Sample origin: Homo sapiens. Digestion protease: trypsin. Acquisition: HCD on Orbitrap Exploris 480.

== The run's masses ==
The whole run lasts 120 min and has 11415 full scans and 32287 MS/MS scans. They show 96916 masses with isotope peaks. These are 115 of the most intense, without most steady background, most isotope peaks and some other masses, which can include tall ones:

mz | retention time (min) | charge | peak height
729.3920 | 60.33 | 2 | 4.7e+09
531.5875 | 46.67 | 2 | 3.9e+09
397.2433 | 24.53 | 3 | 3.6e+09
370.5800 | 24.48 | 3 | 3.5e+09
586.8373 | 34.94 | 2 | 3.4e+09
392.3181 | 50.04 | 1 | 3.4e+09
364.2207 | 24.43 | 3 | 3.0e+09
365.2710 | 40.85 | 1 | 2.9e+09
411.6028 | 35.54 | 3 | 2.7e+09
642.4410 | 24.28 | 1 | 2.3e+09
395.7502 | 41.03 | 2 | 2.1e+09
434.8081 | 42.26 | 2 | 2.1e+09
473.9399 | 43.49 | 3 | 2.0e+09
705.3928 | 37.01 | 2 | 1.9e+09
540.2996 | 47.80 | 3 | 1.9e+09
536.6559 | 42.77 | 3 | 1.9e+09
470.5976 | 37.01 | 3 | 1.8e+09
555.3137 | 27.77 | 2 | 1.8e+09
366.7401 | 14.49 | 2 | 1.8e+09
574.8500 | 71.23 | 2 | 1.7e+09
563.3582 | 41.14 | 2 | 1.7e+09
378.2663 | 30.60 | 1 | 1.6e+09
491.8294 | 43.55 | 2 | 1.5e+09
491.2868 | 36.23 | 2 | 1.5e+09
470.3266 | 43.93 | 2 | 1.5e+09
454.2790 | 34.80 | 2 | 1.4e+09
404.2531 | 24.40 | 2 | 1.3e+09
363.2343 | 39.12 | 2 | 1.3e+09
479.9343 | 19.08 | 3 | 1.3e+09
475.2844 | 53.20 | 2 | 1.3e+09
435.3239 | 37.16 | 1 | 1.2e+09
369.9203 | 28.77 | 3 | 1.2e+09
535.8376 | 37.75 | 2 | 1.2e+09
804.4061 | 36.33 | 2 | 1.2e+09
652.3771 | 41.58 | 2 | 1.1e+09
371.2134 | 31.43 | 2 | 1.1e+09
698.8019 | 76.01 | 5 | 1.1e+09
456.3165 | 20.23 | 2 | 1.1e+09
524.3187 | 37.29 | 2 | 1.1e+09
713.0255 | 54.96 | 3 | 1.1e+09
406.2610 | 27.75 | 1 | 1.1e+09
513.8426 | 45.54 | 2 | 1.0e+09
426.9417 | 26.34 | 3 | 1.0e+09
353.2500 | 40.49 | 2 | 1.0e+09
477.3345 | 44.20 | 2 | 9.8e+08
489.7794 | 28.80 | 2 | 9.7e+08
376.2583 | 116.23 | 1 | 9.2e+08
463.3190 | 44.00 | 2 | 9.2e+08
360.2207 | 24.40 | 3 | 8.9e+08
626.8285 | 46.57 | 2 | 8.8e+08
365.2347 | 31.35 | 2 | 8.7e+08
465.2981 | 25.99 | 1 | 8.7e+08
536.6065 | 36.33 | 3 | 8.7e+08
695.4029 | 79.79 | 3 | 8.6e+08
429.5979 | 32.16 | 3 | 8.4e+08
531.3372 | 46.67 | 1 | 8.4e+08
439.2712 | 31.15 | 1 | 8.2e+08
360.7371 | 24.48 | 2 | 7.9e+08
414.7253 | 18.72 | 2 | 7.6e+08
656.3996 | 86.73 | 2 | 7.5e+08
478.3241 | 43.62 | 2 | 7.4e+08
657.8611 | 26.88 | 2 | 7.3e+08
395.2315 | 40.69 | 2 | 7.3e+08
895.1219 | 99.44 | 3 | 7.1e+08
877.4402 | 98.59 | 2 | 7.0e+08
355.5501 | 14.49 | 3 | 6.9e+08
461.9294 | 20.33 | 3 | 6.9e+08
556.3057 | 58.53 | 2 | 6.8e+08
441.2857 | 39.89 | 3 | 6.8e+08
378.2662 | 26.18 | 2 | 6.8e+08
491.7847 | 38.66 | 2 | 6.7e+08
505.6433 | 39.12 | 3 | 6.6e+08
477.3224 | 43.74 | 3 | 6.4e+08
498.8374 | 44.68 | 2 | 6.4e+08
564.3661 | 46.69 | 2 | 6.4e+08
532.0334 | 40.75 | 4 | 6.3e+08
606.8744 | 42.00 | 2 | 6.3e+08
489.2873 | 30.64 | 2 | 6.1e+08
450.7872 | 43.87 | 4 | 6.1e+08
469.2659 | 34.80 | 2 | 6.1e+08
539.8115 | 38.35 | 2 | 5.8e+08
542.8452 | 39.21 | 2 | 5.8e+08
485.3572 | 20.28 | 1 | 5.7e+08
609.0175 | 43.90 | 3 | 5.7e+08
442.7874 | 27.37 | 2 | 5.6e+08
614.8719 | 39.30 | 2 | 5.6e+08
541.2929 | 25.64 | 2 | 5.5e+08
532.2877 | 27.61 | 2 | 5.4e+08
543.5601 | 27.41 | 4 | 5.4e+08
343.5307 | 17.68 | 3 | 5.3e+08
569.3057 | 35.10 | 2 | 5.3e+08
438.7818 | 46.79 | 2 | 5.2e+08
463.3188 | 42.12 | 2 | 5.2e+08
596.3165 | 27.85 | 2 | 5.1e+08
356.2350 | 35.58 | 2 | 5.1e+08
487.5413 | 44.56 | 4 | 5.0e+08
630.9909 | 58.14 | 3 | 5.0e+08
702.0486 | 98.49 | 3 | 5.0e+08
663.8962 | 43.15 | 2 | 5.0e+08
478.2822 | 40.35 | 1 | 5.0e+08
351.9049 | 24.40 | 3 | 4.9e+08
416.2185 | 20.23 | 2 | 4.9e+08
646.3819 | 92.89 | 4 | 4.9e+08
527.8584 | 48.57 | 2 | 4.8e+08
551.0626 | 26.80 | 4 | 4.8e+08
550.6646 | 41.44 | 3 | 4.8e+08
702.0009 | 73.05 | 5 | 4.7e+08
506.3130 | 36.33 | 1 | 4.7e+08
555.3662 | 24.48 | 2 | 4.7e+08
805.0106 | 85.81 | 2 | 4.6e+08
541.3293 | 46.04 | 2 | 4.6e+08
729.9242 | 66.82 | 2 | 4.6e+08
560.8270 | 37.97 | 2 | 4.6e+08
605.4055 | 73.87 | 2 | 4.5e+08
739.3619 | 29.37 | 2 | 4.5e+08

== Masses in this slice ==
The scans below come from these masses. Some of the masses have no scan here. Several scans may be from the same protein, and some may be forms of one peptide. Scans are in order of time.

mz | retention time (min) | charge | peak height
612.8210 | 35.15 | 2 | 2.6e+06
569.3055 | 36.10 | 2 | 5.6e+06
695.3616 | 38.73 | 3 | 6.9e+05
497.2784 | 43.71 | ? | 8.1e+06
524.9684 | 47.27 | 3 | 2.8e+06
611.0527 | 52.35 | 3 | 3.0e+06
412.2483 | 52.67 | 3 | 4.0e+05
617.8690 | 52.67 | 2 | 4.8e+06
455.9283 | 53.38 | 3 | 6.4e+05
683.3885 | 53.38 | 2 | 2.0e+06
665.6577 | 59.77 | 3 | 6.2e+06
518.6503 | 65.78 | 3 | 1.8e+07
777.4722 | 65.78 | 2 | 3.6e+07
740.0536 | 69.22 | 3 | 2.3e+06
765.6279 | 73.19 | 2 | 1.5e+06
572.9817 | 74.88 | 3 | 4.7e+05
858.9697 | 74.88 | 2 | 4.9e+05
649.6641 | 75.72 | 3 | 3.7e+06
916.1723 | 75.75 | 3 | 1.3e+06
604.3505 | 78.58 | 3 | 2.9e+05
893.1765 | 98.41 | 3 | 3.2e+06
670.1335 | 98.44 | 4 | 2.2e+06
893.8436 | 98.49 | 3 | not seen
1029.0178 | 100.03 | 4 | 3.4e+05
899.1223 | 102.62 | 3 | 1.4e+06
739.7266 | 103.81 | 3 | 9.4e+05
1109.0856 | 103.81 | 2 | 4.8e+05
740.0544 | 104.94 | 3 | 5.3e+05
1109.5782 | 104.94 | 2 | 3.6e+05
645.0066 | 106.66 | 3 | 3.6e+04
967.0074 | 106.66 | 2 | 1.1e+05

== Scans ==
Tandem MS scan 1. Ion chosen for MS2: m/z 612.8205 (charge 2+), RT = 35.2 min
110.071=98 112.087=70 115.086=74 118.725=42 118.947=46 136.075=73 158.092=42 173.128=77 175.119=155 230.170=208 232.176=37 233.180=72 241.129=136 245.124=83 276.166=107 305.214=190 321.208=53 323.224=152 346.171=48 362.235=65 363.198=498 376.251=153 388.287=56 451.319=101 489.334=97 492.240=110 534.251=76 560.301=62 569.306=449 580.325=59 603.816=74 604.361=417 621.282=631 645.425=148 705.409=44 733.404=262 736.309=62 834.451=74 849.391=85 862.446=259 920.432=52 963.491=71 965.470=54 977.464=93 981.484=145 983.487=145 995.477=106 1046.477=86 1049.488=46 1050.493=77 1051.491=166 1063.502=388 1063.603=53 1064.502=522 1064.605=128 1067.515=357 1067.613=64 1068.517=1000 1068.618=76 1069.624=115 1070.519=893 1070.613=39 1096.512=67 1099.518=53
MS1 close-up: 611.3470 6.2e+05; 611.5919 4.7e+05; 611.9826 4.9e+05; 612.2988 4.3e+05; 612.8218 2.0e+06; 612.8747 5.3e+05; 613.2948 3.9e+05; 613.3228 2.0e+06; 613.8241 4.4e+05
Explained peaks: 363.198 is y3 +TRS; 492.240 is y4 +E; 621.282 is y5 +E; 736.309 is y6 +D; 849.391 is y7 +L; 376.251 is b1 +(tmtpro)-A; 489.334 is b2 +L; 604.361 is b3 +D; 733.404 is b4 +E; 862.446 is b5 +E; 963.491 is b6 +T; 560.301 is b7^2+ +R; 245.124 is y2-NH3; 346.171 is y3-NH3; 705.409 is a4; 834.451 is a5; 603.816 is prec-H2O^2+; 112.087 is imm R-NH3; 305.214 is tag ion
Plausible peptides:
1. (tmtpro)-ALDEETRS: 0.99
From: Myosin-11 (MYH11, P35749)

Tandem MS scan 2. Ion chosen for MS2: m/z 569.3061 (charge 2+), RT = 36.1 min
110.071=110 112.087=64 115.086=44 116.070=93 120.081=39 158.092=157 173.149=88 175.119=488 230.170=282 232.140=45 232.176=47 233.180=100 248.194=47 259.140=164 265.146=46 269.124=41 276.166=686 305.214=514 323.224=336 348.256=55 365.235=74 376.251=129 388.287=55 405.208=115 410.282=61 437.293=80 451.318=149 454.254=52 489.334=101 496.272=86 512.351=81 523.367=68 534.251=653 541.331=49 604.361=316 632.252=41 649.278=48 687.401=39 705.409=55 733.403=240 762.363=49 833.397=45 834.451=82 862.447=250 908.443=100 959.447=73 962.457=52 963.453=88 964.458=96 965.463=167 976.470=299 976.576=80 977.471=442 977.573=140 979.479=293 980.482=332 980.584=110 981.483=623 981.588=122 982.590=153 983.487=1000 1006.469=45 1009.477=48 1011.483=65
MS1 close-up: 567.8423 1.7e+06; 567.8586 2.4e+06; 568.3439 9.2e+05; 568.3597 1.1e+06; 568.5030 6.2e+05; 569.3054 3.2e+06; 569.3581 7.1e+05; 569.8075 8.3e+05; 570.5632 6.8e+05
Compared with scan 1, this peptide measures about 87.03 Da lighter. Shared peaks include scan 1's b1, b2, b3, b4 and b5. Moved by the same mass: that scan's y3 to 276.166 (y2 here), y4 to 405.208 (y3 here), y5 to 534.251 (y4 here), y6 to 649.278 (y5 here), y7 to 762.363 (y6 here).
Explained peaks: 175.119 is y1 +R; 276.166 is y2 +T; 405.208 is y3 +E; 534.251 is y4 +E; 649.278 is y5 +D; 762.363 is y6 +L; 376.251 is b1 +(tmtpro)-A; 489.334 is b2 +L; 604.361 is b3 +D; 733.403 is b4 +E; 862.447 is b5 +E; 158.092 is y1-NH3; 259.140 is y2-NH3; 632.252 is y5-NH3; 348.256 is a1; 705.409 is a4; 834.451 is a5; 112.087 is imm R-NH3; 305.214 is tag ion
Plausible peptides:
1. (tmtpro)-ALDEETR: 0.99
From: Myosin-11 (MYH11, P35749) (or a close relative)

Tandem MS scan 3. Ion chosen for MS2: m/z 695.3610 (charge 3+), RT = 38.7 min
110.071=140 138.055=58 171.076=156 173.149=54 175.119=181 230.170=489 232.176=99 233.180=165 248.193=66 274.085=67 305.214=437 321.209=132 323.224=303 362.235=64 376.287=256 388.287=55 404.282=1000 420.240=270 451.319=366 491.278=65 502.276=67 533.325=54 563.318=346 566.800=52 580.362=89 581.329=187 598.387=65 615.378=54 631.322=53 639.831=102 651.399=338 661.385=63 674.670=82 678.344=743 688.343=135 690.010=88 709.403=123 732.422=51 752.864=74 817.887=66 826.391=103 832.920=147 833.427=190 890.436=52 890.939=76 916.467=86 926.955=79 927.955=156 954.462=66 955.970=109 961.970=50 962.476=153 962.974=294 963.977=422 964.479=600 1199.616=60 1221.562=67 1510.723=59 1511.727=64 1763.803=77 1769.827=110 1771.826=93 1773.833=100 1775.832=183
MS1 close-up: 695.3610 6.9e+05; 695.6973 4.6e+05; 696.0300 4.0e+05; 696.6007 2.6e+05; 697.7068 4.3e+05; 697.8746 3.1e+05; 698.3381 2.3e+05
Explained peaks: 451.319 is y1 +K(tmtpro); 580.362 is y2 +E; 709.403 is y3 +E; 832.920 is y11^2+; 420.240 is b1 +(tmtpro)-D; 533.325 is b2 +L; 661.385 is b3 +Q; 732.422 is b4 +A; 502.276 is b6^2+ +RD; 566.800 is b7^2+ +E; 631.322 is b8^2+ +Q(deam); 688.343 is b9^2+ +N; 752.864 is b10^2+ +E; 305.214 is tag ion; 833.427 is y11^2+ isotope
Plausible peptides:
1. (tmtpro)-DLQARDEQ(deam)NEEK(tmtpro): 0.65
2. (tmtpro)-DLQARDEQN(deam)EEK(tmtpro): 0.25
The fragments leave the site open.
From: Myosin-11 (MYH11, P35749)

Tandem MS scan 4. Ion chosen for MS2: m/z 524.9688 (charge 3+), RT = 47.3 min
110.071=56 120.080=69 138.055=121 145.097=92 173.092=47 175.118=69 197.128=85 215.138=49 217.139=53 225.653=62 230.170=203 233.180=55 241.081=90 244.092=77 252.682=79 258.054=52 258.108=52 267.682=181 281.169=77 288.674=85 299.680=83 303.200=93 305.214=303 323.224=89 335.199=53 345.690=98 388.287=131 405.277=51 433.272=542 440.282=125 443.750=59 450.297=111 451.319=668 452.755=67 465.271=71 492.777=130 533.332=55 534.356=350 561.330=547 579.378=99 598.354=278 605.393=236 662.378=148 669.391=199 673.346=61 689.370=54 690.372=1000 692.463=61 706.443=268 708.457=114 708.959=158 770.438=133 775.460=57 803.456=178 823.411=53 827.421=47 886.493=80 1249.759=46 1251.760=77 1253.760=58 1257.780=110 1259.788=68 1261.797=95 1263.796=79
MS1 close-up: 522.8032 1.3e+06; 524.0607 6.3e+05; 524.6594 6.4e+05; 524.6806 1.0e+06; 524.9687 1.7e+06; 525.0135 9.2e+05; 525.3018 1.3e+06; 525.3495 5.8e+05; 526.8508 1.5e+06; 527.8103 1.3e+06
Explained peaks: 451.319 is y1 +K(tmtpro); 598.354 is y2 +M(ox); 299.680 is y2^2+; 669.391 is y3 +A; 335.199 is y3^2+; 770.438 is y4 +T; 433.272 is b1 +(tmtpro)-Q; 561.330 is b2 +Q; 690.372 is b3 +Q(deam); 803.456 is b4 +L; 534.356 is y2-CH4SO; 267.682 is y2-CH4SO^2+; 605.393 is y3-CH4SO; 303.200 is y3-CH4SO^2+; 706.443 is y4-CH4SO; 673.346 is b3-NH3; 886.493 is b5-H2O; 405.277 is a1; 533.332 is a2; 662.378 is a3; 775.460 is a4; 145.097 is int(TA-CO); 173.092 is int(TA); 197.128 is int(LT-H2O); 215.138 is int(LT); 258.108 is int(QQ(deam)); 305.214 is tag ion
Plausible peptides:
1. (tmtpro)-QQQ(deam)LTAM(ox)K(tmtpro): 0.99
From: Myosin-11 (MYH11, P35749) (or a close relative)

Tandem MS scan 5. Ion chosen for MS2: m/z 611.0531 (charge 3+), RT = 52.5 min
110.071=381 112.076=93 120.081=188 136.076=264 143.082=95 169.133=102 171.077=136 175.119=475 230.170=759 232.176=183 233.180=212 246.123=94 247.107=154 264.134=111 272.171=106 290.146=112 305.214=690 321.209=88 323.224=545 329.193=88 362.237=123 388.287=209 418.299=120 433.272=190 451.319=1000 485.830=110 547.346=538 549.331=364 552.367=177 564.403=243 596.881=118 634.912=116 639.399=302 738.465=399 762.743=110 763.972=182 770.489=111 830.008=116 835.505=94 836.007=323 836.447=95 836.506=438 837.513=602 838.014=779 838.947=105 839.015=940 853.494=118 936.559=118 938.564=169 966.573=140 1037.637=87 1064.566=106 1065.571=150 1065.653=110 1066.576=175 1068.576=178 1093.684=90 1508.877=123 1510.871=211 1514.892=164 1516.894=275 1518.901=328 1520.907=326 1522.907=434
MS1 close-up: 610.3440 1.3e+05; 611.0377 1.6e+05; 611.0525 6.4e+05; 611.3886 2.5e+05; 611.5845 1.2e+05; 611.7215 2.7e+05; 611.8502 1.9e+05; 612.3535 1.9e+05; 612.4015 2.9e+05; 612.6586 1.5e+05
Explained peaks: 451.319 is y1 +K(tmtpro); 552.367 is y2 +T; 639.399 is y3 +S; 738.465 is y4 +V; 853.494 is y5 +N(deam); 966.573 is y6 +L; 433.272 is b1 +(tmtpro)-Q; 1093.684 is b4 +K(tmtpro)LN(deam); 547.346 is b4^2+; 596.881 is b5^2+ +V; 305.214 is tag ion
Plausible peptides:
1. (tmtpro)-QK(tmtpro)LN(deam)VSTK(tmtpro): 0.99
From: Myosin-11 (MYH11, P35749)

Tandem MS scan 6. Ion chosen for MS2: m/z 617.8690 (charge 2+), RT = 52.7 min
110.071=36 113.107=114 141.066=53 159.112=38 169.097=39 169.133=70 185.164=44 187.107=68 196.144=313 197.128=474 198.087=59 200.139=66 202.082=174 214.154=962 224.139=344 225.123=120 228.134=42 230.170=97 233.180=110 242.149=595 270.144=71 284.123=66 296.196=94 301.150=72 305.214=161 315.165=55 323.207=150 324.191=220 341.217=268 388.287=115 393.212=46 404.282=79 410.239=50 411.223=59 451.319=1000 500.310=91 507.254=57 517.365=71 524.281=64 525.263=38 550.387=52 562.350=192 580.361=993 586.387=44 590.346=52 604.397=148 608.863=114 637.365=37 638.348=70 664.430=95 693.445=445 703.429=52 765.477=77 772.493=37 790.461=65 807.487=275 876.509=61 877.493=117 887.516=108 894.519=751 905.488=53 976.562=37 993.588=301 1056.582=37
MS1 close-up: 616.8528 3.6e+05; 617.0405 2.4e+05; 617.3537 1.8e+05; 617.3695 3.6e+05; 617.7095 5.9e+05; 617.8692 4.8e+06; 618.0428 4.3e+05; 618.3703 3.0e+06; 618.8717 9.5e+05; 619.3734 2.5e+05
Explained peaks: 451.319 is y1 +K(tmtpro); 580.361 is y2 +E; 693.445 is y3 +L; 807.487 is y4 +N; 894.519 is y5 +S; 993.588 is y6 +V; 242.149 is b2 +QL; 341.217 is b3 +V; 562.350 is y2-H2O; 790.461 is y4-NH3; 876.509 is y5-H2O; 877.493 is y5-NH3; 976.562 is y6-NH3; 224.139 is b2-H2O; 225.123 is b2-NH3; 323.207 is b3-H2O; 324.191 is b3-NH3; 410.239 is b4-H2O; 411.223 is b4-NH3; 524.281 is b5-H2O; 525.263 is b5-NH3; 637.365 is b6-H2O; 638.348 is b6-NH3; 214.154 is a2; 608.863 is prec-H2O^2+; 159.112 is int(VS-CO); 169.097 is int(VS-H2O); 187.107 is int(VS); 200.139 is int(NL-CO); 202.082 is int(SN); 228.134 is int(NL); 301.150 is int(VSN); 315.165 is int(SNL); 305.214 is tag ion
Plausible peptides:
1. QLVSNLEK(tmtpro): 0.99
From: Myosin-11 (MYH11, P35749)

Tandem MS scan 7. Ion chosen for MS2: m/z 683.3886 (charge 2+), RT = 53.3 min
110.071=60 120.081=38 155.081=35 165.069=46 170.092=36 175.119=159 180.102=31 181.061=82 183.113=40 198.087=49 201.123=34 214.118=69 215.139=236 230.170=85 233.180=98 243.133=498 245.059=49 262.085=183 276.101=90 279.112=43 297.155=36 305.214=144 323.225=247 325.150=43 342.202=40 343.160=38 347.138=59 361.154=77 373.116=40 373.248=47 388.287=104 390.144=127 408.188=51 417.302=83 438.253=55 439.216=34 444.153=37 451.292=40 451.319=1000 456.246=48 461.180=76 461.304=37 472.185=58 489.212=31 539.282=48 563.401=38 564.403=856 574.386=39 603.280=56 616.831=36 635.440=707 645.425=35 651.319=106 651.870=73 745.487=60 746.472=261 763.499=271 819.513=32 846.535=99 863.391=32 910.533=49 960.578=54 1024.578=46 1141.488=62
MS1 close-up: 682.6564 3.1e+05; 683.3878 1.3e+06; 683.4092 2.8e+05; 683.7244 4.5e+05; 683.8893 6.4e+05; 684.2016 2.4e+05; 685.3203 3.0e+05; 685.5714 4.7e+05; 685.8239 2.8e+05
Explained peaks: 451.319 is y1 +K(tmtpro); 564.403 is y2 +L; 635.440 is y3 +A; 763.499 is y4 +Q; 910.533 is y5 +M(ox); 1024.578 is y6 +N; 243.133 is b2 +LE; 342.202 is b3 +V; 456.246 is b4 +N; 603.280 is b5 +M(ox); 745.487 is y4-H2O; 746.472 is y4-NH3; 846.535 is y5-CH4SO; 960.578 is y6-CH4SO; 439.216 is b4-NH3; 539.282 is b5-CH4SO; 215.139 is a2; 214.118 is int(VN); 262.085 is int(NM(ox)); 276.101 is int(M(ox)Q); 325.150 is int(EVN-H2O); 343.160 is int(EVN); 347.138 is int(M(ox)QA); 361.154 is int(VNM(ox)); 390.144 is int(NM(ox)Q); 461.180 is int(NM(ox)QA); 489.212 is int(VNM(ox)Q); 305.214 is tag ion
Plausible peptides:
1. LEVNM(ox)QALK(tmtpro): 0.99
From: Myosin-11 (MYH11, P35749)

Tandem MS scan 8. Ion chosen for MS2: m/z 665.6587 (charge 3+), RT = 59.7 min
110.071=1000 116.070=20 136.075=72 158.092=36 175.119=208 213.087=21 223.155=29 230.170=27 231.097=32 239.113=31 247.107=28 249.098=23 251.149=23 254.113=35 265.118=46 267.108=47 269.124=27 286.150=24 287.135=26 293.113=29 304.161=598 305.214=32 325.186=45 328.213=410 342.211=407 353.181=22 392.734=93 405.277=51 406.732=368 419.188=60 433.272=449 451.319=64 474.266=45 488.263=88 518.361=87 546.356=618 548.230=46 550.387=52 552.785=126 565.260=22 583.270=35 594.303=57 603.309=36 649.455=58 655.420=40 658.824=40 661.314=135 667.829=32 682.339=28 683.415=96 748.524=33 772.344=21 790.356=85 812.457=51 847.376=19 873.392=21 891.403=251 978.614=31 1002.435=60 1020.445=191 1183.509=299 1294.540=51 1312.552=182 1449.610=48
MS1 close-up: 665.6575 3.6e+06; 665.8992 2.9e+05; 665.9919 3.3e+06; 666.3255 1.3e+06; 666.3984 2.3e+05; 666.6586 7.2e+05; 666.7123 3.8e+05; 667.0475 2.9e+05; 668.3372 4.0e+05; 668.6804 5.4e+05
Explained peaks: 175.119 is y1 +R; 304.161 is y2 +E; 419.188 is y3 +D; 548.230 is y4 +E; 661.314 is y5 +L; 790.356 is y6 +E; 891.403 is y7 +T; 1020.445 is y8 +E; 1183.509 is y9 +Y; 1312.552 is y10 +E; 1449.610 is y11 +H; 433.272 is b1 +(tmtpro)-Q; 546.356 is b2 +L; 683.415 is b3 +H; 342.211 is b3^2+; 812.457 is b4 +E; 406.732 is b4^2+; 488.263 is b5^2+ +Y; 552.785 is b6^2+ +E; 603.309 is b7^2+ +T; 667.829 is b8^2+ +E; 158.092 is y1-NH3; 286.150 is y2-H2O; 287.135 is y2-NH3; 772.344 is y6-H2O; 873.392 is y7-H2O; 1002.435 is y8-H2O; 1294.540 is y10-H2O; 594.303 is b7-H2O^2+; 658.824 is b8-H2O^2+; 405.277 is a1; 518.361 is a2; 655.420 is a3; 213.087 is int(ET-H2O); 223.155 is int(LH-CO); 231.097 is int(ET); 239.113 is int(HE-CO); 249.098 is int(HE-H2O); 251.149 is int(LH); 265.118 is int(EY-CO); 267.108 is int(HE); 293.113 is int(EY); 110.071 is imm H; 136.075 is imm Y; 305.214 is tag ion
Plausible peptides:
1. (tmtpro)-QLHEYETELEDER: 0.99
From: Myosin-11 (MYH11, P35749)

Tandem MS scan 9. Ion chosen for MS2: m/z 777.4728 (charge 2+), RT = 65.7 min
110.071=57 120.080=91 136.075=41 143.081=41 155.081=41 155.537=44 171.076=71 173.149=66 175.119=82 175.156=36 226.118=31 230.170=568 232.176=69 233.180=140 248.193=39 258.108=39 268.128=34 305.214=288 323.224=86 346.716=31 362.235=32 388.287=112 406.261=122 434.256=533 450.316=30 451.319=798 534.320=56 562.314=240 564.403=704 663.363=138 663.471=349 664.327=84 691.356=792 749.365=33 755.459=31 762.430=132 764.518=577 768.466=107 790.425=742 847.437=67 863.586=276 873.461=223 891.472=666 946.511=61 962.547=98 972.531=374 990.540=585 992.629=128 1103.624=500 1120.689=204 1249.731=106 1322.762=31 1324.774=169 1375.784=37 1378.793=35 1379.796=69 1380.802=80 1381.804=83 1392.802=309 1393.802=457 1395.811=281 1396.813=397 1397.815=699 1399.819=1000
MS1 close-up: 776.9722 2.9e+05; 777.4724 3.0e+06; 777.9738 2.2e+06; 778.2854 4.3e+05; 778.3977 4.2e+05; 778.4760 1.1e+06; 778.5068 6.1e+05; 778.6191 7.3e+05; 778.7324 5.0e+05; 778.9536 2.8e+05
Explained peaks: 451.319 is y1 +K(tmtpro); 564.403 is y2 +L; 663.471 is y3 +V; 764.518 is y4 +T; 863.586 is y5 +V; 992.629 is y6 +E; 1120.689 is y7 +Q; 434.256 is b1 +(tmtpro)-E; 562.314 is b2 +Q; 691.356 is b3 +E; 790.425 is b4 +V; 891.472 is b5 +T; 990.540 is b6 +V; 1103.624 is b7 +L; 873.461 is b5-H2O; 972.531 is b6-H2O; 406.261 is a1; 534.320 is a2; 663.363 is a3; 762.430 is a4; 962.547 is a6; 768.466 is prec-H2O^2+; 258.108 is int(QE); 305.214 is tag ion
Plausible peptides:
1. (tmtpro)-EQEVTVLK(tmtpro): 0.99
From: Myosin-11 (MYH11, P35749)

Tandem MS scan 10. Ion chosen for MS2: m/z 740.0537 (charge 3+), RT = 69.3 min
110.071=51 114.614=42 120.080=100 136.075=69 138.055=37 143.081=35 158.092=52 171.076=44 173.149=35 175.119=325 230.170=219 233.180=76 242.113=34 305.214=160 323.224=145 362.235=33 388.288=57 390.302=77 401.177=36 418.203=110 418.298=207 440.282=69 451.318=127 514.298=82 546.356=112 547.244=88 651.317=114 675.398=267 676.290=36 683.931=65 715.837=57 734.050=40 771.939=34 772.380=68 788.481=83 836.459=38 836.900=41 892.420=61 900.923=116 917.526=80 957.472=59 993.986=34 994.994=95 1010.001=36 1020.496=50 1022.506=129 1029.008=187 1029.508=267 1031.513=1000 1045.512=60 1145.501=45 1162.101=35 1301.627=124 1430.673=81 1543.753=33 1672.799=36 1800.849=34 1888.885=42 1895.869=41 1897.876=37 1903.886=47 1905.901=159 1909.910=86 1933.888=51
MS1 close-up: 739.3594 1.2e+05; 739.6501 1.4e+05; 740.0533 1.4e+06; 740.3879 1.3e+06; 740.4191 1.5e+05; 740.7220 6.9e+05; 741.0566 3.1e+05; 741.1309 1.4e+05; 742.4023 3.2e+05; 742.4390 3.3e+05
Explained peaks: no assignments
Plausible peptides: no reliable match

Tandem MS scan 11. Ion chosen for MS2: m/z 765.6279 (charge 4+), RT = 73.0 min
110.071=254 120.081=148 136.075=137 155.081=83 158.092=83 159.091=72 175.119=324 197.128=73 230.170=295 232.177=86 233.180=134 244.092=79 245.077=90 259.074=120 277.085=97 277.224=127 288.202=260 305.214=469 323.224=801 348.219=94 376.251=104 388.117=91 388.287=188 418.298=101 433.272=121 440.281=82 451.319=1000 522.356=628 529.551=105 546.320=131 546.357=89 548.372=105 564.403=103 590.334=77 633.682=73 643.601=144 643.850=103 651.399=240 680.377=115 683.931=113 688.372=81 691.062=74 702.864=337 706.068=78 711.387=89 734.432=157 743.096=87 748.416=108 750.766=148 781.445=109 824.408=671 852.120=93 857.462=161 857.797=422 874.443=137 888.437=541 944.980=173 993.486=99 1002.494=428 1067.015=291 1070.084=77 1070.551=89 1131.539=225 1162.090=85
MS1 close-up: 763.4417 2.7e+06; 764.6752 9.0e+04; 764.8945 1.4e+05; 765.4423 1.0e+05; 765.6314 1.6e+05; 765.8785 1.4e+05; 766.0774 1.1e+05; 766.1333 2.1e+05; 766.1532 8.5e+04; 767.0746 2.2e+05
Explained peaks: 451.319 is y1 +K(tmtpro); 522.356 is y2 +A; 651.399 is y3 +E; 433.272 is b1 +(tmtpro)-Q; 546.357 is b2 +L; 702.864 is b9^2+; 824.408 is b11^2+ +QD; 888.437 is b12^2+ +Q; 944.980 is b13^2+ +L; 1002.494 is b14^2+ +D; 1067.015 is b15^2+ +E; 1131.539 is b16^2+ +E; 734.432 is y4-CH4SO; 993.486 is b14-H2O^2+; 305.214 is tag ion
Plausible peptides:
1. (tmtpro)-QLEEERN(deam)SLQDQLDEEM(ox)EAK(tmtpro): 0.85
2. (tmtpro)-QLEEERNSLQ(deam)DQLDEEM(ox)EAK(tmtpro): 0.05
The fragments leave the site open.
From: Myosin-11 (MYH11, P35749)

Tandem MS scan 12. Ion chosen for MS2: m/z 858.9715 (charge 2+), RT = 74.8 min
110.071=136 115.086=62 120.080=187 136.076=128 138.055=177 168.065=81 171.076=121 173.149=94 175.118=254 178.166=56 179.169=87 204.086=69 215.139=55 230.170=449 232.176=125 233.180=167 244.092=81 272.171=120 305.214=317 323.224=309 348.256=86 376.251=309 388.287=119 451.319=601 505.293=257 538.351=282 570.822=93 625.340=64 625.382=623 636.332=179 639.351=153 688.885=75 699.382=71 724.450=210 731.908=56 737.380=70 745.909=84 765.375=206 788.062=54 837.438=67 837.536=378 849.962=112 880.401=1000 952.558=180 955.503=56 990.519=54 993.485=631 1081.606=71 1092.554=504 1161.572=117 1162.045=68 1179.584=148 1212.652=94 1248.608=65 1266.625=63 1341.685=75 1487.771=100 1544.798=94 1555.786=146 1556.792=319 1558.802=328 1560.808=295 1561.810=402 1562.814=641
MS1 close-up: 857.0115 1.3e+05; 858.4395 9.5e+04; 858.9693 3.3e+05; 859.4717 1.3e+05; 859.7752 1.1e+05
Explained peaks: 451.319 is y1 +K(tmtpro); 538.351 is y2 +S; 625.382 is y3 +S; 724.450 is y4 +V; 837.536 is y5 +L; 952.558 is y6 +D; 1081.606 is y7 +E; 1212.652 is y8 +M; 1341.685 is y9 +E; 376.251 is b1 +(tmtpro)-A; 505.293 is b2 +E; 636.332 is b3 +M; 765.375 is b4 +E; 880.401 is b5 +D; 993.485 is b6 +L; 1092.554 is b7 +V; 1179.584 is b8 +S; 1266.625 is b9 +S; 1161.572 is b8-H2O; 1248.608 is b9-H2O; 348.256 is a1; 737.380 is a4; 849.962 is prec-H2O^2+; 305.214 is tag ion
Plausible peptides:
1. (tmtpro)-AEMEDLVSSK(tmtpro): 0.99
From: Myosin-11 (MYH11, P35749)

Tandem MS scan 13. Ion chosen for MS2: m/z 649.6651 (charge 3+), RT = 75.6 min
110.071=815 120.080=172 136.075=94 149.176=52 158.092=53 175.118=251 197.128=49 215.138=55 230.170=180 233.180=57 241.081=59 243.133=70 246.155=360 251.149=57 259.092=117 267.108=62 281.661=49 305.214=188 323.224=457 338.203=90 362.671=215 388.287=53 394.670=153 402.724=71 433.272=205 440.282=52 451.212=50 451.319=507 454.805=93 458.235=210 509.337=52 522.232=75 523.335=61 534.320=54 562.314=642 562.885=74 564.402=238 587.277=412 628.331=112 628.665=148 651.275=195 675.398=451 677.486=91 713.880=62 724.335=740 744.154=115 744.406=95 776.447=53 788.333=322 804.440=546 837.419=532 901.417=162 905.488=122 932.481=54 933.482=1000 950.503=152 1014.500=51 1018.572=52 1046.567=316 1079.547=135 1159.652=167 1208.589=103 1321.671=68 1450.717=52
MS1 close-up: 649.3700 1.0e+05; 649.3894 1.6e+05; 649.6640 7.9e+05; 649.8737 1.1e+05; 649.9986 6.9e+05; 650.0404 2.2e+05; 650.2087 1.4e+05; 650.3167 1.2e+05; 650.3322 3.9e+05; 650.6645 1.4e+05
Explained peaks: 175.118 is y1 +R; 246.155 is y2 +A; 522.232 is y4 +M(ox)E; 651.275 is y5 +E; 788.333 is y6 +H; 394.670 is y6^2+; 901.417 is y7 +L; 451.212 is y7^2+; 1014.500 is y8 +I; 433.272 is b1 +(tmtpro)-Q; 562.314 is b2 +E; 675.398 is b3 +L; 804.440 is b4 +E; 933.482 is b5 +E; 1046.567 is b6 +I; 1159.652 is b7 +L; 158.092 is y1-NH3; 458.235 is y4-CH4SO; 587.277 is y5-CH4SO; 724.335 is y6-CH4SO; 362.671 is y6-CH4SO^2+; 837.419 is y7-CH4SO; 950.503 is y8-CH4SO; 1079.547 is y9-CH4SO; 1208.589 is y10-CH4SO; 1321.671 is y11-CH4SO; 1450.717 is y12-CH4SO; 534.320 is a2; 776.447 is a4; 905.488 is a5; 1018.572 is a6; 628.331 is prec-CH4SO^3+; 215.138 is int(EL-CO); 241.081 is int(EE-H2O); 243.133 is int(EL); 251.149 is int(LH); 259.092 is int(EE); 267.108 is int(HE); 110.071 is imm H; 305.214 is tag ion; 628.665 is prec-CH4SO^3+ isotope
Plausible peptides:
1. (tmtpro)-QELEEILHEM(ox)EAR: 0.99
From: Myosin-11 (MYH11, P35749)

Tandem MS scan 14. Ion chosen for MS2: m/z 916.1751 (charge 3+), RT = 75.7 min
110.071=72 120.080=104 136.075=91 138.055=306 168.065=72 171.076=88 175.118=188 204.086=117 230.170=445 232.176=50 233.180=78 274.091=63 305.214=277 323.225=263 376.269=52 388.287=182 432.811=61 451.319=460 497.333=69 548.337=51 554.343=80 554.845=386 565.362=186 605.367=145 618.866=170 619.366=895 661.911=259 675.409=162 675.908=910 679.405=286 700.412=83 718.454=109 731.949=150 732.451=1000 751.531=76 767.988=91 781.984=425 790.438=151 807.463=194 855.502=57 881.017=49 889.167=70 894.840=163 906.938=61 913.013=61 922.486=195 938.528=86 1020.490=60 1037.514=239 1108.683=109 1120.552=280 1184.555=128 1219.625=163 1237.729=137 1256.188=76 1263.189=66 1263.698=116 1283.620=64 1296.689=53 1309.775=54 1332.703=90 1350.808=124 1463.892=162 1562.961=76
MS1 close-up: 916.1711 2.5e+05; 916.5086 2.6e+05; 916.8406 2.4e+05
Explained peaks: 451.319 is y1 +K(tmtpro); 565.362 is y2 +N; 679.405 is y3 +N; 807.463 is y4 +Q; 922.486 is y5 +D; 1037.514 is y6 +D; 1184.555 is y7 +M(ox); 1283.620 is y8 +V; 497.333 is b3^2+ +(tmtpro)-K(tmtpro)LE(me); 1108.683 is b4 +D; 554.845 is b4^2+; 1237.729 is b5 +E; 619.366 is b5^2+; 1350.808 is b6 +I; 675.908 is b6^2+; 1463.892 is b7 +L; 732.451 is b7^2+; 1562.961 is b8 +V; 781.984 is b8^2+; 855.502 is b9^2+ +M(ox); 913.013 is b10^2+ +D; 548.337 is y2-NH3; 790.438 is y4-NH3; 1020.490 is y6-NH3; 1120.552 is y7-CH4SO; 1219.625 is y8-CH4SO; 1332.703 is y9-CH4SO; 894.840 is prec-CH4SO^3+; 305.214 is tag ion
Plausible peptides:
1. (tmtpro)-K(tmtpro)LE(me)DEILVM(ox)DDQNNK(tmtpro): 0.75
From: Myosin-11 (MYH11, P35749), if the peptide is right

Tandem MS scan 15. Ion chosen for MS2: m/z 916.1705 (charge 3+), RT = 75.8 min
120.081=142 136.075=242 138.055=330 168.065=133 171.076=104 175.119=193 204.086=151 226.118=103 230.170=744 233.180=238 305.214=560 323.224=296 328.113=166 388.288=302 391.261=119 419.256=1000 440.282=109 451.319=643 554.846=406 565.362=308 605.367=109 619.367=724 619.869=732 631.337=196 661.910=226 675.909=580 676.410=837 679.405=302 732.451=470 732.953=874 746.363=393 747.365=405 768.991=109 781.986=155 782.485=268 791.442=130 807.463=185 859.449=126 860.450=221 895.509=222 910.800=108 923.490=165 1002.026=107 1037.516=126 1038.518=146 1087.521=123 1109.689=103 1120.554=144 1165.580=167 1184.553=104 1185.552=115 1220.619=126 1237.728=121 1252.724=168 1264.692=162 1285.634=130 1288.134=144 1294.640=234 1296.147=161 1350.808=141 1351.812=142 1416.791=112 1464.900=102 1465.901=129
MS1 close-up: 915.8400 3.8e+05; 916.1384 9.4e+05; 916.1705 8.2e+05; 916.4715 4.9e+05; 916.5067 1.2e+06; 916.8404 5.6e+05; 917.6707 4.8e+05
Explained peaks: 451.319 is y1 +K(tmtpro); 565.362 is y2 +N; 679.405 is y3 +N; 807.463 is y4 +Q; 1037.516 is y6 +DD; 1184.553 is y7 +M(ox); 554.846 is b4^2+; 1237.728 is b5 +E; 619.367 is b5^2+; 1350.808 is b6 +I; 675.909 is b6^2+; 732.451 is b7^2+ +L; 781.986 is b8^2+ +V; 1120.554 is y7-CH4SO; 305.214 is tag ion; 619.869 is b5^2+ isotope; 676.410 is b6^2+ isotope; 782.485 is b8^2+ isotope; 1038.518 is y6 isotope; 1185.552 is y7 isotope; 1351.812 is b6 isotope
Plausible peptides:
1. (tmtpro)-K(tmtpro)LE(me)DEILVM(ox)DDQNNK(tmtpro): 0.45
2. (tmtpro)-K(tmtpro)LED(me)EILVM(ox)DDQNNK(tmtpro): 0.40
The fragments leave the site open.
From: Myosin-11 (MYH11, P35749)

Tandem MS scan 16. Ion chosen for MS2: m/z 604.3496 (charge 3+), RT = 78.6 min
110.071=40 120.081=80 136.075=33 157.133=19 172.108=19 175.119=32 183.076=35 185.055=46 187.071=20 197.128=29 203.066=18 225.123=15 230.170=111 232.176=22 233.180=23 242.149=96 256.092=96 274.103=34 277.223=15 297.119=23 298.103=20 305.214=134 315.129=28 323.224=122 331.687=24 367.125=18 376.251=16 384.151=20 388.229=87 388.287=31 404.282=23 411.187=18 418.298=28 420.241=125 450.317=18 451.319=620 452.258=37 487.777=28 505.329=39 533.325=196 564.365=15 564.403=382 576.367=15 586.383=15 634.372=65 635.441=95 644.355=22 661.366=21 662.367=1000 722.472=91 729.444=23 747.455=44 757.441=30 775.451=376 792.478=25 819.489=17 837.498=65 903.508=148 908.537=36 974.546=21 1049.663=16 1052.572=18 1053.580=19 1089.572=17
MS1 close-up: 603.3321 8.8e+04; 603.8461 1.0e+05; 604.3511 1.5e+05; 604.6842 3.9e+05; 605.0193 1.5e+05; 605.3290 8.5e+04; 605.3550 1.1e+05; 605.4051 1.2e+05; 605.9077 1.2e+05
Explained peaks: 451.319 is y1 +K(tmtpro); 564.403 is y2 +I; 635.441 is y3 +A; 722.472 is y4 +S; 837.498 is y5 +D; 908.537 is y6 +A; 420.241 is b1 +(tmtpro)-D; 533.325 is b2 +L; 662.367 is b3 +E; 775.451 is b4 +L; 903.508 is b5 +Q; 974.546 is b6 +A; 1089.572 is b7 +D; 819.489 is y5-H2O; 644.355 is b3-H2O; 757.441 is b4-H2O; 505.329 is a2; 634.372 is a3; 747.455 is a4; 185.055 is int(DS-H2O); 187.071 is int(AD); 203.066 is int(DS); 242.149 is int(LQ); 256.092 is int(ADS-H2O); 274.103 is int(ADS); 315.129 is int(QAD); 305.214 is tag ion
Plausible peptides:
1. (tmtpro)-DLELQADSAIK(tmtpro): 0.99
From: Myosin-11 (MYH11, P35749)

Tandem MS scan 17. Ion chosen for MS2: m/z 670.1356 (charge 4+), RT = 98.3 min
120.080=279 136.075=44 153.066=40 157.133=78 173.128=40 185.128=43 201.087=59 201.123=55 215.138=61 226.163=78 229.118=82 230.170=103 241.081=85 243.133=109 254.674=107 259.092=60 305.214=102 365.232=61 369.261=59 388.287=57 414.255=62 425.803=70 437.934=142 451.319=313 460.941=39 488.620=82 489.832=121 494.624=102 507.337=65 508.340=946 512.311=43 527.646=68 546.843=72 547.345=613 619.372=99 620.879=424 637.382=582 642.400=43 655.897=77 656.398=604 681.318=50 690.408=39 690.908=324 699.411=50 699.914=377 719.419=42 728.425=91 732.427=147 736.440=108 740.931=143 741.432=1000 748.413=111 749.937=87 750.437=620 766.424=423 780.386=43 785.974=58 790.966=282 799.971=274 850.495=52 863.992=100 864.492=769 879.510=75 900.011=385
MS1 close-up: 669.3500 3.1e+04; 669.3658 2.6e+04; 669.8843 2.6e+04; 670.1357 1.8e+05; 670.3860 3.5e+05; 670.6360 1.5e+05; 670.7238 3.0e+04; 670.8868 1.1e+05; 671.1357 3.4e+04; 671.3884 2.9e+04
Explained peaks: 451.319 is y1 +K(tmtpro); 226.163 is y1^2+; 508.340 is y2 +G; 254.674 is y2^2+; 637.382 is y3 +E; 766.424 is y4 +E; 879.510 is y5 +L; 369.261 is b1^2+ +(tmtpro)-K(tmtpro); 425.803 is b2^2+ +L; 489.832 is b3^2+ +Q; 547.345 is b4^2+ +D; 620.879 is b5^2+ +F; 656.398 is b6^2+ +A; 699.914 is b7^2+ +S; 750.437 is b8^2+ +T; 799.971 is b9^2+ +V; 864.492 is b10^2+ +E; 900.011 is b11^2+ +A; 619.372 is y3-H2O; 748.413 is y4-H2O; 690.908 is b7-H2O^2+; 741.432 is b8-H2O^2+; 790.966 is b9-H2O^2+; 157.133 is int(AL-CO); 173.128 is int(TV-CO); 185.128 is int(AL); 201.087 is int(EA); 201.123 is int(TV); 215.138 is int(LE-CO); 229.118 is int(VE); 241.081 is int(EE-H2O); 243.133 is int(LE); 259.092 is int(EE); 120.080 is imm F; 305.214 is tag ion
Plausible peptides:
1. (tmtpro)-K(tmtpro)LQDFASTVEALEEGK(tmtpro): 0.99
From: Myosin-11 (MYH11, P35749)

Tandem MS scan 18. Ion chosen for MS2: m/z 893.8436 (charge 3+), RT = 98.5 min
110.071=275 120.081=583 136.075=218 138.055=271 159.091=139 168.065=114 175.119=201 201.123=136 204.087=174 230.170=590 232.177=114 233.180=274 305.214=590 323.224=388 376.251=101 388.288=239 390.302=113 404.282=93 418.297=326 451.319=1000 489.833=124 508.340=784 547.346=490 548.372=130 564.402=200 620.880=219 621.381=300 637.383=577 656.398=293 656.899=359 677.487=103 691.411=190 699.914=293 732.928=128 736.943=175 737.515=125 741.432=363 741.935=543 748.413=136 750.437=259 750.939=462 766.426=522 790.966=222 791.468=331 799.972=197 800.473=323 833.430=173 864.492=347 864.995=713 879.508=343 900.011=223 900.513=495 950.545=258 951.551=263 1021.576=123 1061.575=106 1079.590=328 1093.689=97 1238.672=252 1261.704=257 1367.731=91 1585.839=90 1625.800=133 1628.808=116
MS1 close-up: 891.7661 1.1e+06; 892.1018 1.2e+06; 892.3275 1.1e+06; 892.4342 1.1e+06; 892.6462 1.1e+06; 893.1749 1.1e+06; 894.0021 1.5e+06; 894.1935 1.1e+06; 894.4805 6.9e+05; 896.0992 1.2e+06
Explained peaks: 451.319 is y1 +K(tmtpro); 508.340 is y2 +G; 637.383 is y3 +E; 766.426 is y4 +E; 879.508 is y5 +L; 950.545 is y6 +A; 1079.590 is y7 +E; 737.515 is b1 +(tmtpro)-K(tmtpro); 489.833 is b3^2+ +LQ; 1093.689 is b4 +D; 547.346 is b4^2+; 620.880 is b5^2+ +F; 656.398 is b6^2+ +A; 699.914 is b7^2+ +S; 750.437 is b8^2+ +T; 799.972 is b9^2+ +V; 864.492 is b10^2+ +E; 900.011 is b11^2+ +A; 748.413 is y4-H2O; 1061.575 is y7-H2O; 1261.704 is y9-H2O; 741.432 is b8-H2O^2+; 790.966 is b9-H2O^2+; 201.123 is int(TV); 120.081 is imm F; 305.214 is tag ion; 621.381 is b5^2+ isotope; 656.899 is b6^2+ isotope; 741.935 is b8-H2O^2+ isotope; 750.939 is b8^2+ isotope; 791.468 is b9-H2O^2+ isotope; 800.473 is b9^2+ isotope; 864.995 is b10^2+ isotope; 900.513 is b11^2+ isotope; 951.551 is y6 isotope
Plausible peptides:
1. (tmtpro)-K(tmtpro)LQDFASTVEALEEGK(tmtpro) via the M+2 peak: 0.99
From: Myosin-11 (MYH11, P35749)

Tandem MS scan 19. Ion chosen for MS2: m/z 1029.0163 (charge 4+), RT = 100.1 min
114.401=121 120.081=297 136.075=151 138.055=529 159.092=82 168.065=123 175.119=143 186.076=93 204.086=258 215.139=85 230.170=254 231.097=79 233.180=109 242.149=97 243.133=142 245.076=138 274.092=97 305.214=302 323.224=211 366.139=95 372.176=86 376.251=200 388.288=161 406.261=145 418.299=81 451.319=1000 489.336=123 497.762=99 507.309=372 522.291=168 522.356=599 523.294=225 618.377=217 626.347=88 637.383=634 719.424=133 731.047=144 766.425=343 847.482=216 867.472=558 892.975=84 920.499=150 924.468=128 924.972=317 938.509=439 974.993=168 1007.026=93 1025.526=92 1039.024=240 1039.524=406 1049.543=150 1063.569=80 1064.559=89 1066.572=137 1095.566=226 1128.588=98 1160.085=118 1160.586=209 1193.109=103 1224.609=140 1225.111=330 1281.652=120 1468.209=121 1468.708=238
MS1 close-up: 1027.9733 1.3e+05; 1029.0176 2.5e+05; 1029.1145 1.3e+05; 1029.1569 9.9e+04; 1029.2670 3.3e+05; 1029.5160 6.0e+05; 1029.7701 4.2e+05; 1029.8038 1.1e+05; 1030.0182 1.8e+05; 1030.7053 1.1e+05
Explained peaks: 451.319 is y1 +K(tmtpro); 522.356 is y2 +A; 637.383 is y3 +D; 766.425 is y4 +E; 867.472 is y5 +T; 938.509 is y6 +A; 1066.572 is y7 +Q; 376.251 is b1 +(tmtpro)-A; 489.336 is b2 +L; 618.377 is b3 +E; 719.424 is b4 +T; 847.482 is b5 +Q; 924.468 is b10^2+; 974.993 is b11^2+ +T; 1039.024 is b12^2+ +Q; 1095.566 is b13^2+ +L; 1160.085 is b14^2+ +E; 1224.609 is b15^2+ +E; 920.499 is y6-H2O; 1049.543 is y7-NH3; 215.139 is int(LE-CO); 231.097 is int(ET); 242.149 is int(QL); 243.133 is int(LE); 245.076 is int(ED); 372.176 is int(LEE); 305.214 is tag ion; 1039.524 is b12^2+ isotope; 1160.586 is b14^2+ isotope; 1225.111 is b15^2+ isotope
Plausible peptides:
1. (tmtpro)-ALETQM(ox)EEM(diox)K(tmtpro)TQLEELEDELQATEDAK(tmtpro): 0.85
From: Myosin-11 (MYH11, P35749)

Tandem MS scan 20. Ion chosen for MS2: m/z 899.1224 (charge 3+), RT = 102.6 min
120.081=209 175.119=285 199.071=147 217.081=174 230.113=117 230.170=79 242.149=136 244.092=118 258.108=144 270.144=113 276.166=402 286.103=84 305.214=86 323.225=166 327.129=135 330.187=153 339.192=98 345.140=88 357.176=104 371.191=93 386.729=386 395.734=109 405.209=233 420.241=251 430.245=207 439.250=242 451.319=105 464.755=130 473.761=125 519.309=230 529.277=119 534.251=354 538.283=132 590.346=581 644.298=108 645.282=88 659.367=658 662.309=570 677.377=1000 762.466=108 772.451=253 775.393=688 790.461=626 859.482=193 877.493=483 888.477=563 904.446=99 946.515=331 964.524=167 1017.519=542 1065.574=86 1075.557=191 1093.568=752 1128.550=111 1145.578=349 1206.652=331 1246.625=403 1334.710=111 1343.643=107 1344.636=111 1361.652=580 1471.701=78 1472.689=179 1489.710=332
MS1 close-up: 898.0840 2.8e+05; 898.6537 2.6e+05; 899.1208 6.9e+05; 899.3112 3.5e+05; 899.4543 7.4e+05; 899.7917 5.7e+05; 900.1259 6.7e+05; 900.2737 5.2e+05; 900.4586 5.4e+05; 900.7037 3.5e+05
Explained peaks: 175.119 is y1 +R; 276.166 is y2 +T; 405.209 is y3 +E; 534.251 is y4 +E; 662.309 is y5 +Q; 775.393 is y6 +L; 888.477 is y7 +L; 1017.519 is y8 +E; 1145.578 is y9 +Q; 1246.625 is y10 +T; 1361.652 is y11 +D; 1489.710 is y12 +Q; 420.241 is b1 +(tmtpro)-D; 519.309 is b2 +V; 590.346 is b3 +A; 677.377 is b4 +S; 790.461 is b5 +L; 877.493 is b6 +S; 964.524 is b7 +S; 1093.568 is b8 +Q(deam); 1206.652 is b9 +L; 1334.710 is b10 +Q; 644.298 is y5-H2O; 645.282 is y5-NH3; 1128.550 is y9-NH3; 1343.643 is y11-H2O; 1344.636 is y11-NH3; 1471.701 is y12-H2O; 1472.689 is y12-NH3; 659.367 is b4-H2O; 772.451 is b5-H2O; 859.482 is b6-H2O; 946.515 is b7-H2O; 1075.557 is b8-H2O; 762.466 is a5; 1065.574 is a8; 199.071 is int(SQ(deam)-H2O); 217.081 is int(SQ(deam)); 230.113 is int(TQ); 242.149 is int(LQ); 244.092 is int(QD); 258.108 is int(QE); 327.129 is int(QDT-H2O); 345.140 is int(QDT); 357.176 is int(LQD); 371.191 is int(Q(deam)LQ); 305.214 is tag ion
Plausible peptides:
1. (tmtpro)-DVASLSSQ(deam)LQDTQELLQEETR: 0.99
From: Myosin-11 (MYH11, P35749)

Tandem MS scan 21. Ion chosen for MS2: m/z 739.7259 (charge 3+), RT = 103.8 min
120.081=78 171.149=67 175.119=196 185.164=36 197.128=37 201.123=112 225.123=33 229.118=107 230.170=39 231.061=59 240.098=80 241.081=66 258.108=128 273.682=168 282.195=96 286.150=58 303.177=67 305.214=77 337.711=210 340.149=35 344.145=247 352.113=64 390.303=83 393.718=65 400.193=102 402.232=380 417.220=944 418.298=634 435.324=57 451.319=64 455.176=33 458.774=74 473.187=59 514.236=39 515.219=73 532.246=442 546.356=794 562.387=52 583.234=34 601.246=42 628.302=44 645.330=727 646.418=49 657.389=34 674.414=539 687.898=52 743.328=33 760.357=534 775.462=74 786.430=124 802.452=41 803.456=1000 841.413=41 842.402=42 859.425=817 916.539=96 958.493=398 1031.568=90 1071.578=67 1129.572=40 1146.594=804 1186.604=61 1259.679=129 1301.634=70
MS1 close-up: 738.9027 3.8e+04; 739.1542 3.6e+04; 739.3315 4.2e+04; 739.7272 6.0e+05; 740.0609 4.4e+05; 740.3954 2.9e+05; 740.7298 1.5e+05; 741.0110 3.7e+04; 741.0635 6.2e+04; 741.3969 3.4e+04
Explained peaks: 175.119 is y1 +R; 303.177 is y2 +Q; 417.220 is y3 +N; 532.246 is y4 +D; 645.330 is y5 +L; 760.357 is y6 +D; 859.425 is y7 +V; 958.493 is y8 +V; 1071.578 is y9 +L; 1186.604 is y10 +D; 1301.634 is y11 +D; 418.298 is b1 +(tmtpro)-L; 546.356 is b2 +Q; 674.414 is b3 +Q; 803.456 is b4 +E; 916.539 is b5 +L; 1031.568 is b6 +D; 1146.594 is b7 +D; 1259.679 is b8 +L; 286.150 is y2-NH3; 400.193 is y3-NH3; 514.236 is y4-H2O; 515.219 is y4-NH3; 628.302 is y5-NH3; 743.328 is y6-NH3; 841.413 is y7-H2O; 842.402 is y7-NH3; 657.389 is b3-NH3; 786.430 is b4-NH3; 1129.572 is b7-NH3; 390.303 is a1; 646.418 is a3; 775.462 is a4; 201.123 is int(LD-CO); 229.118 is int(LD); 231.061 is int(DD); 240.098 is int(QE-H2O); 258.108 is int(QE); 344.145 is int(LDD); 473.187 is int(ELDD); 305.214 is tag ion
Plausible peptides:
1. (tmtpro)-LQQELDDLVVDLDNQR: 0.99
From: Myosin-11 (MYH11, P35749)

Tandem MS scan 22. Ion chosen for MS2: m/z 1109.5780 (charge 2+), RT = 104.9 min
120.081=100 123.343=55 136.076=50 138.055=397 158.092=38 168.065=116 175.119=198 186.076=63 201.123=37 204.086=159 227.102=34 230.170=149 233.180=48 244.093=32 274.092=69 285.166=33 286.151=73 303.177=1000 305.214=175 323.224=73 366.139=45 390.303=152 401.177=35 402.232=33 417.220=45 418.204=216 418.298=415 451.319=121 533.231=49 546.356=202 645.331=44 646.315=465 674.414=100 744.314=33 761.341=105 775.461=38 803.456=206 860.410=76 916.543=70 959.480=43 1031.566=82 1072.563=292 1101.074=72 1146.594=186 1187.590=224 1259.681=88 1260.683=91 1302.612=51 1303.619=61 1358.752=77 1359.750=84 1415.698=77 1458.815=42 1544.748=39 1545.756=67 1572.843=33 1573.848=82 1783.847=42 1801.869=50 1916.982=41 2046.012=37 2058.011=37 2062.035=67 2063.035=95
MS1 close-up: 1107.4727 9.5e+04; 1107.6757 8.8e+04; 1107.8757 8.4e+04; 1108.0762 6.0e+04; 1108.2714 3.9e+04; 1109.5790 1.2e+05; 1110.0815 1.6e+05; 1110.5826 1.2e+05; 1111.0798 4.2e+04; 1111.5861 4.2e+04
Relative to scan 21, this peptide measures about 0.99 Da heavier. Recurring here: that scan's b3, b4, b5, b6, b7, b8, y1 and y2. Moved by the same mass: scan 21's y3 to 418.204, y4 to 533.231, y5 to 646.315, y6 to 761.341, y7 to 860.410.
Explained peaks: 175.119 is y1 +R; 303.177 is y2 +Q; 418.204 is y3 +N(deam); 533.231 is y4 +D; 646.315 is y5 +L; 761.341 is y6 +D; 860.410 is y7 +V; 959.480 is y8 +V; 1072.563 is y9 +L; 1187.590 is y10 +D; 1302.612 is y11 +D; 1415.698 is y12 +L; 1544.748 is y13 +E; 418.298 is b1 +(tmtpro)-L; 546.356 is b2 +Q; 674.414 is b3 +Q; 803.456 is b4 +E; 916.543 is b5 +L; 1031.566 is b6 +D; 1146.594 is b7 +D; 1259.681 is b8 +L; 1358.752 is b9 +V; 1572.843 is b11 +VD; 158.092 is y1-NH3; 285.166 is y2-H2O; 286.151 is y2-NH3; 401.177 is y3-NH3; 744.314 is y6-NH3; 1783.847 is y15-NH3; 390.303 is a1; 775.461 is a4; 1101.074 is prec-NH3^2+; 244.093 is int(N(deam)Q); 305.214 is tag ion; 1260.683 is b8 isotope; 1303.619 is y11 isotope; 1359.750 is b9 isotope; 1545.756 is y13 isotope
Plausible peptides:
1. (tmtpro)-LQQELDDLVVDLDN(deam)QR: 0.99
From: Myosin-11 (MYH11, P35749)

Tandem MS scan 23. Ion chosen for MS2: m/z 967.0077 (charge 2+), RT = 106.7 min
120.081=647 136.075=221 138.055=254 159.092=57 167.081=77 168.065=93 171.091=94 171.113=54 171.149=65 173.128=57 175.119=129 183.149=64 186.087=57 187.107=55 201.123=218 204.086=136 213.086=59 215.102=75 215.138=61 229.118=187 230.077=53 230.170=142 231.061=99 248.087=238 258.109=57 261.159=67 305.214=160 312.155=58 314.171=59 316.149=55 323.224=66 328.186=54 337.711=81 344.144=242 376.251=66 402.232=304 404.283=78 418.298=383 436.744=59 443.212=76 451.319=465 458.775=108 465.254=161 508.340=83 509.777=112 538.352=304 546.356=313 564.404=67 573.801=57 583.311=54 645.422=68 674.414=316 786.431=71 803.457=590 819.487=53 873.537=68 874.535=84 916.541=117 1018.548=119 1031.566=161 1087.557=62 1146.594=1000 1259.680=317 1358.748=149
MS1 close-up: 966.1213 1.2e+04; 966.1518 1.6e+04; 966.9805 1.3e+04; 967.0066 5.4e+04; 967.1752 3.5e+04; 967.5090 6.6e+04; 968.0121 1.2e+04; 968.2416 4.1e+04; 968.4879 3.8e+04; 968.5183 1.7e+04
Compared with scan 21, this peptide measures about 284.16 Da lighter. The peaks in common include that scan's b1, b2, b3, b4, b5, b6, b7 and b8. Moved by the same mass: that scan's y4 to 248.087 (y2 here).
Explained peaks: 248.087 is y2 +DN; 418.298 is b1 +(tmtpro)-L; 546.356 is b2 +Q; 674.414 is b3 +Q; 803.457 is b4 +E; 916.541 is b5 +L; 1031.566 is b6 +D; 1146.594 is b7 +D; 1259.680 is b8 +L; 1358.748 is b9 +V; 230.077 is y2-H2O; 231.061 is y2-NH3; 344.144 is y3-NH3; 786.431 is b4-NH3; 187.107 is int(VD-CO); 201.123 is int(LD-CO); 215.102 is int(VD); 229.118 is int(LD); 258.109 is int(QE); 314.171 is int(VVD); 328.186 is int(DLV); 443.212 is int(DDLV); 305.214 is tag ion
Plausible peptides:
1. (tmtpro)-LQQELDDLVVDLDN: 0.99
From: Myosin-11 (MYH11, P35749)

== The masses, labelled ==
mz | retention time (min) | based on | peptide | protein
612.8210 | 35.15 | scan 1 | (tmtpro)-ALDEETRS | MYH11
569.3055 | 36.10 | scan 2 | (tmtpro)-ALDEETR | MYH11 (or a close relative)
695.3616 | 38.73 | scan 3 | (tmtpro)-DLQARDEQ(deam)NEEK(tmtpro) (site uncertain) | MYH11
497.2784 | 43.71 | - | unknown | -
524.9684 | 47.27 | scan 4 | (tmtpro)-QQQ(deam)LTAM(ox)K(tmtpro) | MYH11 (or a close relative)
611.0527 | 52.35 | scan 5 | (tmtpro)-QK(tmtpro)LN(deam)VSTK(tmtpro) | MYH11
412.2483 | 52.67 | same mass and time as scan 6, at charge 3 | QLVSNLEK(tmtpro) | MYH11
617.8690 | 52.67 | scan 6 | QLVSNLEK(tmtpro) | MYH11
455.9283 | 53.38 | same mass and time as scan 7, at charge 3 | LEVNM(ox)QALK(tmtpro) | MYH11
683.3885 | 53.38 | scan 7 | LEVNM(ox)QALK(tmtpro) | MYH11
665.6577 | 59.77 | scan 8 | (tmtpro)-QLHEYETELEDER | MYH11
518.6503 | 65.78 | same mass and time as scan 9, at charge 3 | (tmtpro)-EQEVTVLK(tmtpro) | MYH11
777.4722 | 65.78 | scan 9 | (tmtpro)-EQEVTVLK(tmtpro) | MYH11
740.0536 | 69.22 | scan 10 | unknown | -
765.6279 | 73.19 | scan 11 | (tmtpro)-QLEEERN(deam)SLQDQLDEEM(ox)EAK(tmtpro) (site uncertain) | MYH11
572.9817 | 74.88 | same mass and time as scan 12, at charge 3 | (tmtpro)-AEMEDLVSSK(tmtpro) | MYH11
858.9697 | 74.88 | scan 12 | (tmtpro)-AEMEDLVSSK(tmtpro) | MYH11
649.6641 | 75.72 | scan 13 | (tmtpro)-QELEEILHEM(ox)EAR | MYH11
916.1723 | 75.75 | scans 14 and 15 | (tmtpro)-K(tmtpro)LE(me)DEILVM(ox)DDQNNK(tmtpro) (uncertain) | MYH11, if the peptide is right
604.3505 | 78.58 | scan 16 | (tmtpro)-DLELQADSAIK(tmtpro) | MYH11
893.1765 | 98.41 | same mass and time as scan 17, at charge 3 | (tmtpro)-K(tmtpro)LQDFASTVEALEEGK(tmtpro) | MYH11
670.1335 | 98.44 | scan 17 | (tmtpro)-K(tmtpro)LQDFASTVEALEEGK(tmtpro) | MYH11
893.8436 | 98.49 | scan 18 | (tmtpro)-K(tmtpro)LQDFASTVEALEEGK(tmtpro) via the M+2 peak | MYH11
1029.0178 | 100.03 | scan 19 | (tmtpro)-ALETQM(ox)EEM(diox)K(tmtpro)TQLEELEDELQATEDAK(tmtpro) | MYH11
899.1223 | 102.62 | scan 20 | (tmtpro)-DVASLSSQ(deam)LQDTQELLQEETR | MYH11
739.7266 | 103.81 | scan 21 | (tmtpro)-LQQELDDLVVDLDNQR | MYH11
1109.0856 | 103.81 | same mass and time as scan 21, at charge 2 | (tmtpro)-LQQELDDLVVDLDNQR | MYH11
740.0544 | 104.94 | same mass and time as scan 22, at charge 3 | (tmtpro)-LQQELDDLVVDLDN(deam)QR | MYH11
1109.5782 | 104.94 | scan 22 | (tmtpro)-LQQELDDLVVDLDN(deam)QR | MYH11
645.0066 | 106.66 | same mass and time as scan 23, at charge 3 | (tmtpro)-LQQELDDLVVDLDN | MYH11
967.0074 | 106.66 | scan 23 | (tmtpro)-LQQELDDLVVDLDN | MYH11

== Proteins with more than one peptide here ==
- Scans 1, 2, 3, 4, 5, 6, 7, 8, 9, 11, 12, 13, 15, 16, 17, 18, 19, 20, 21, 22 and 23: 19 peptides of Myosin-11 (MYH11, P35749). These scans cover residues 810-817, 918-930, 982-996, 1173-1180, 1182-1189, 1309-1337, 1340-1359, 1379-1394, 1425-1448, 1511-1520, 1536-1562, 1565-1573, 1579-1590, 1597-1609 and 1628-1638 of its 1972 residues. 2 of the peptides could also come from a close relative. Scan 14 may belong here too.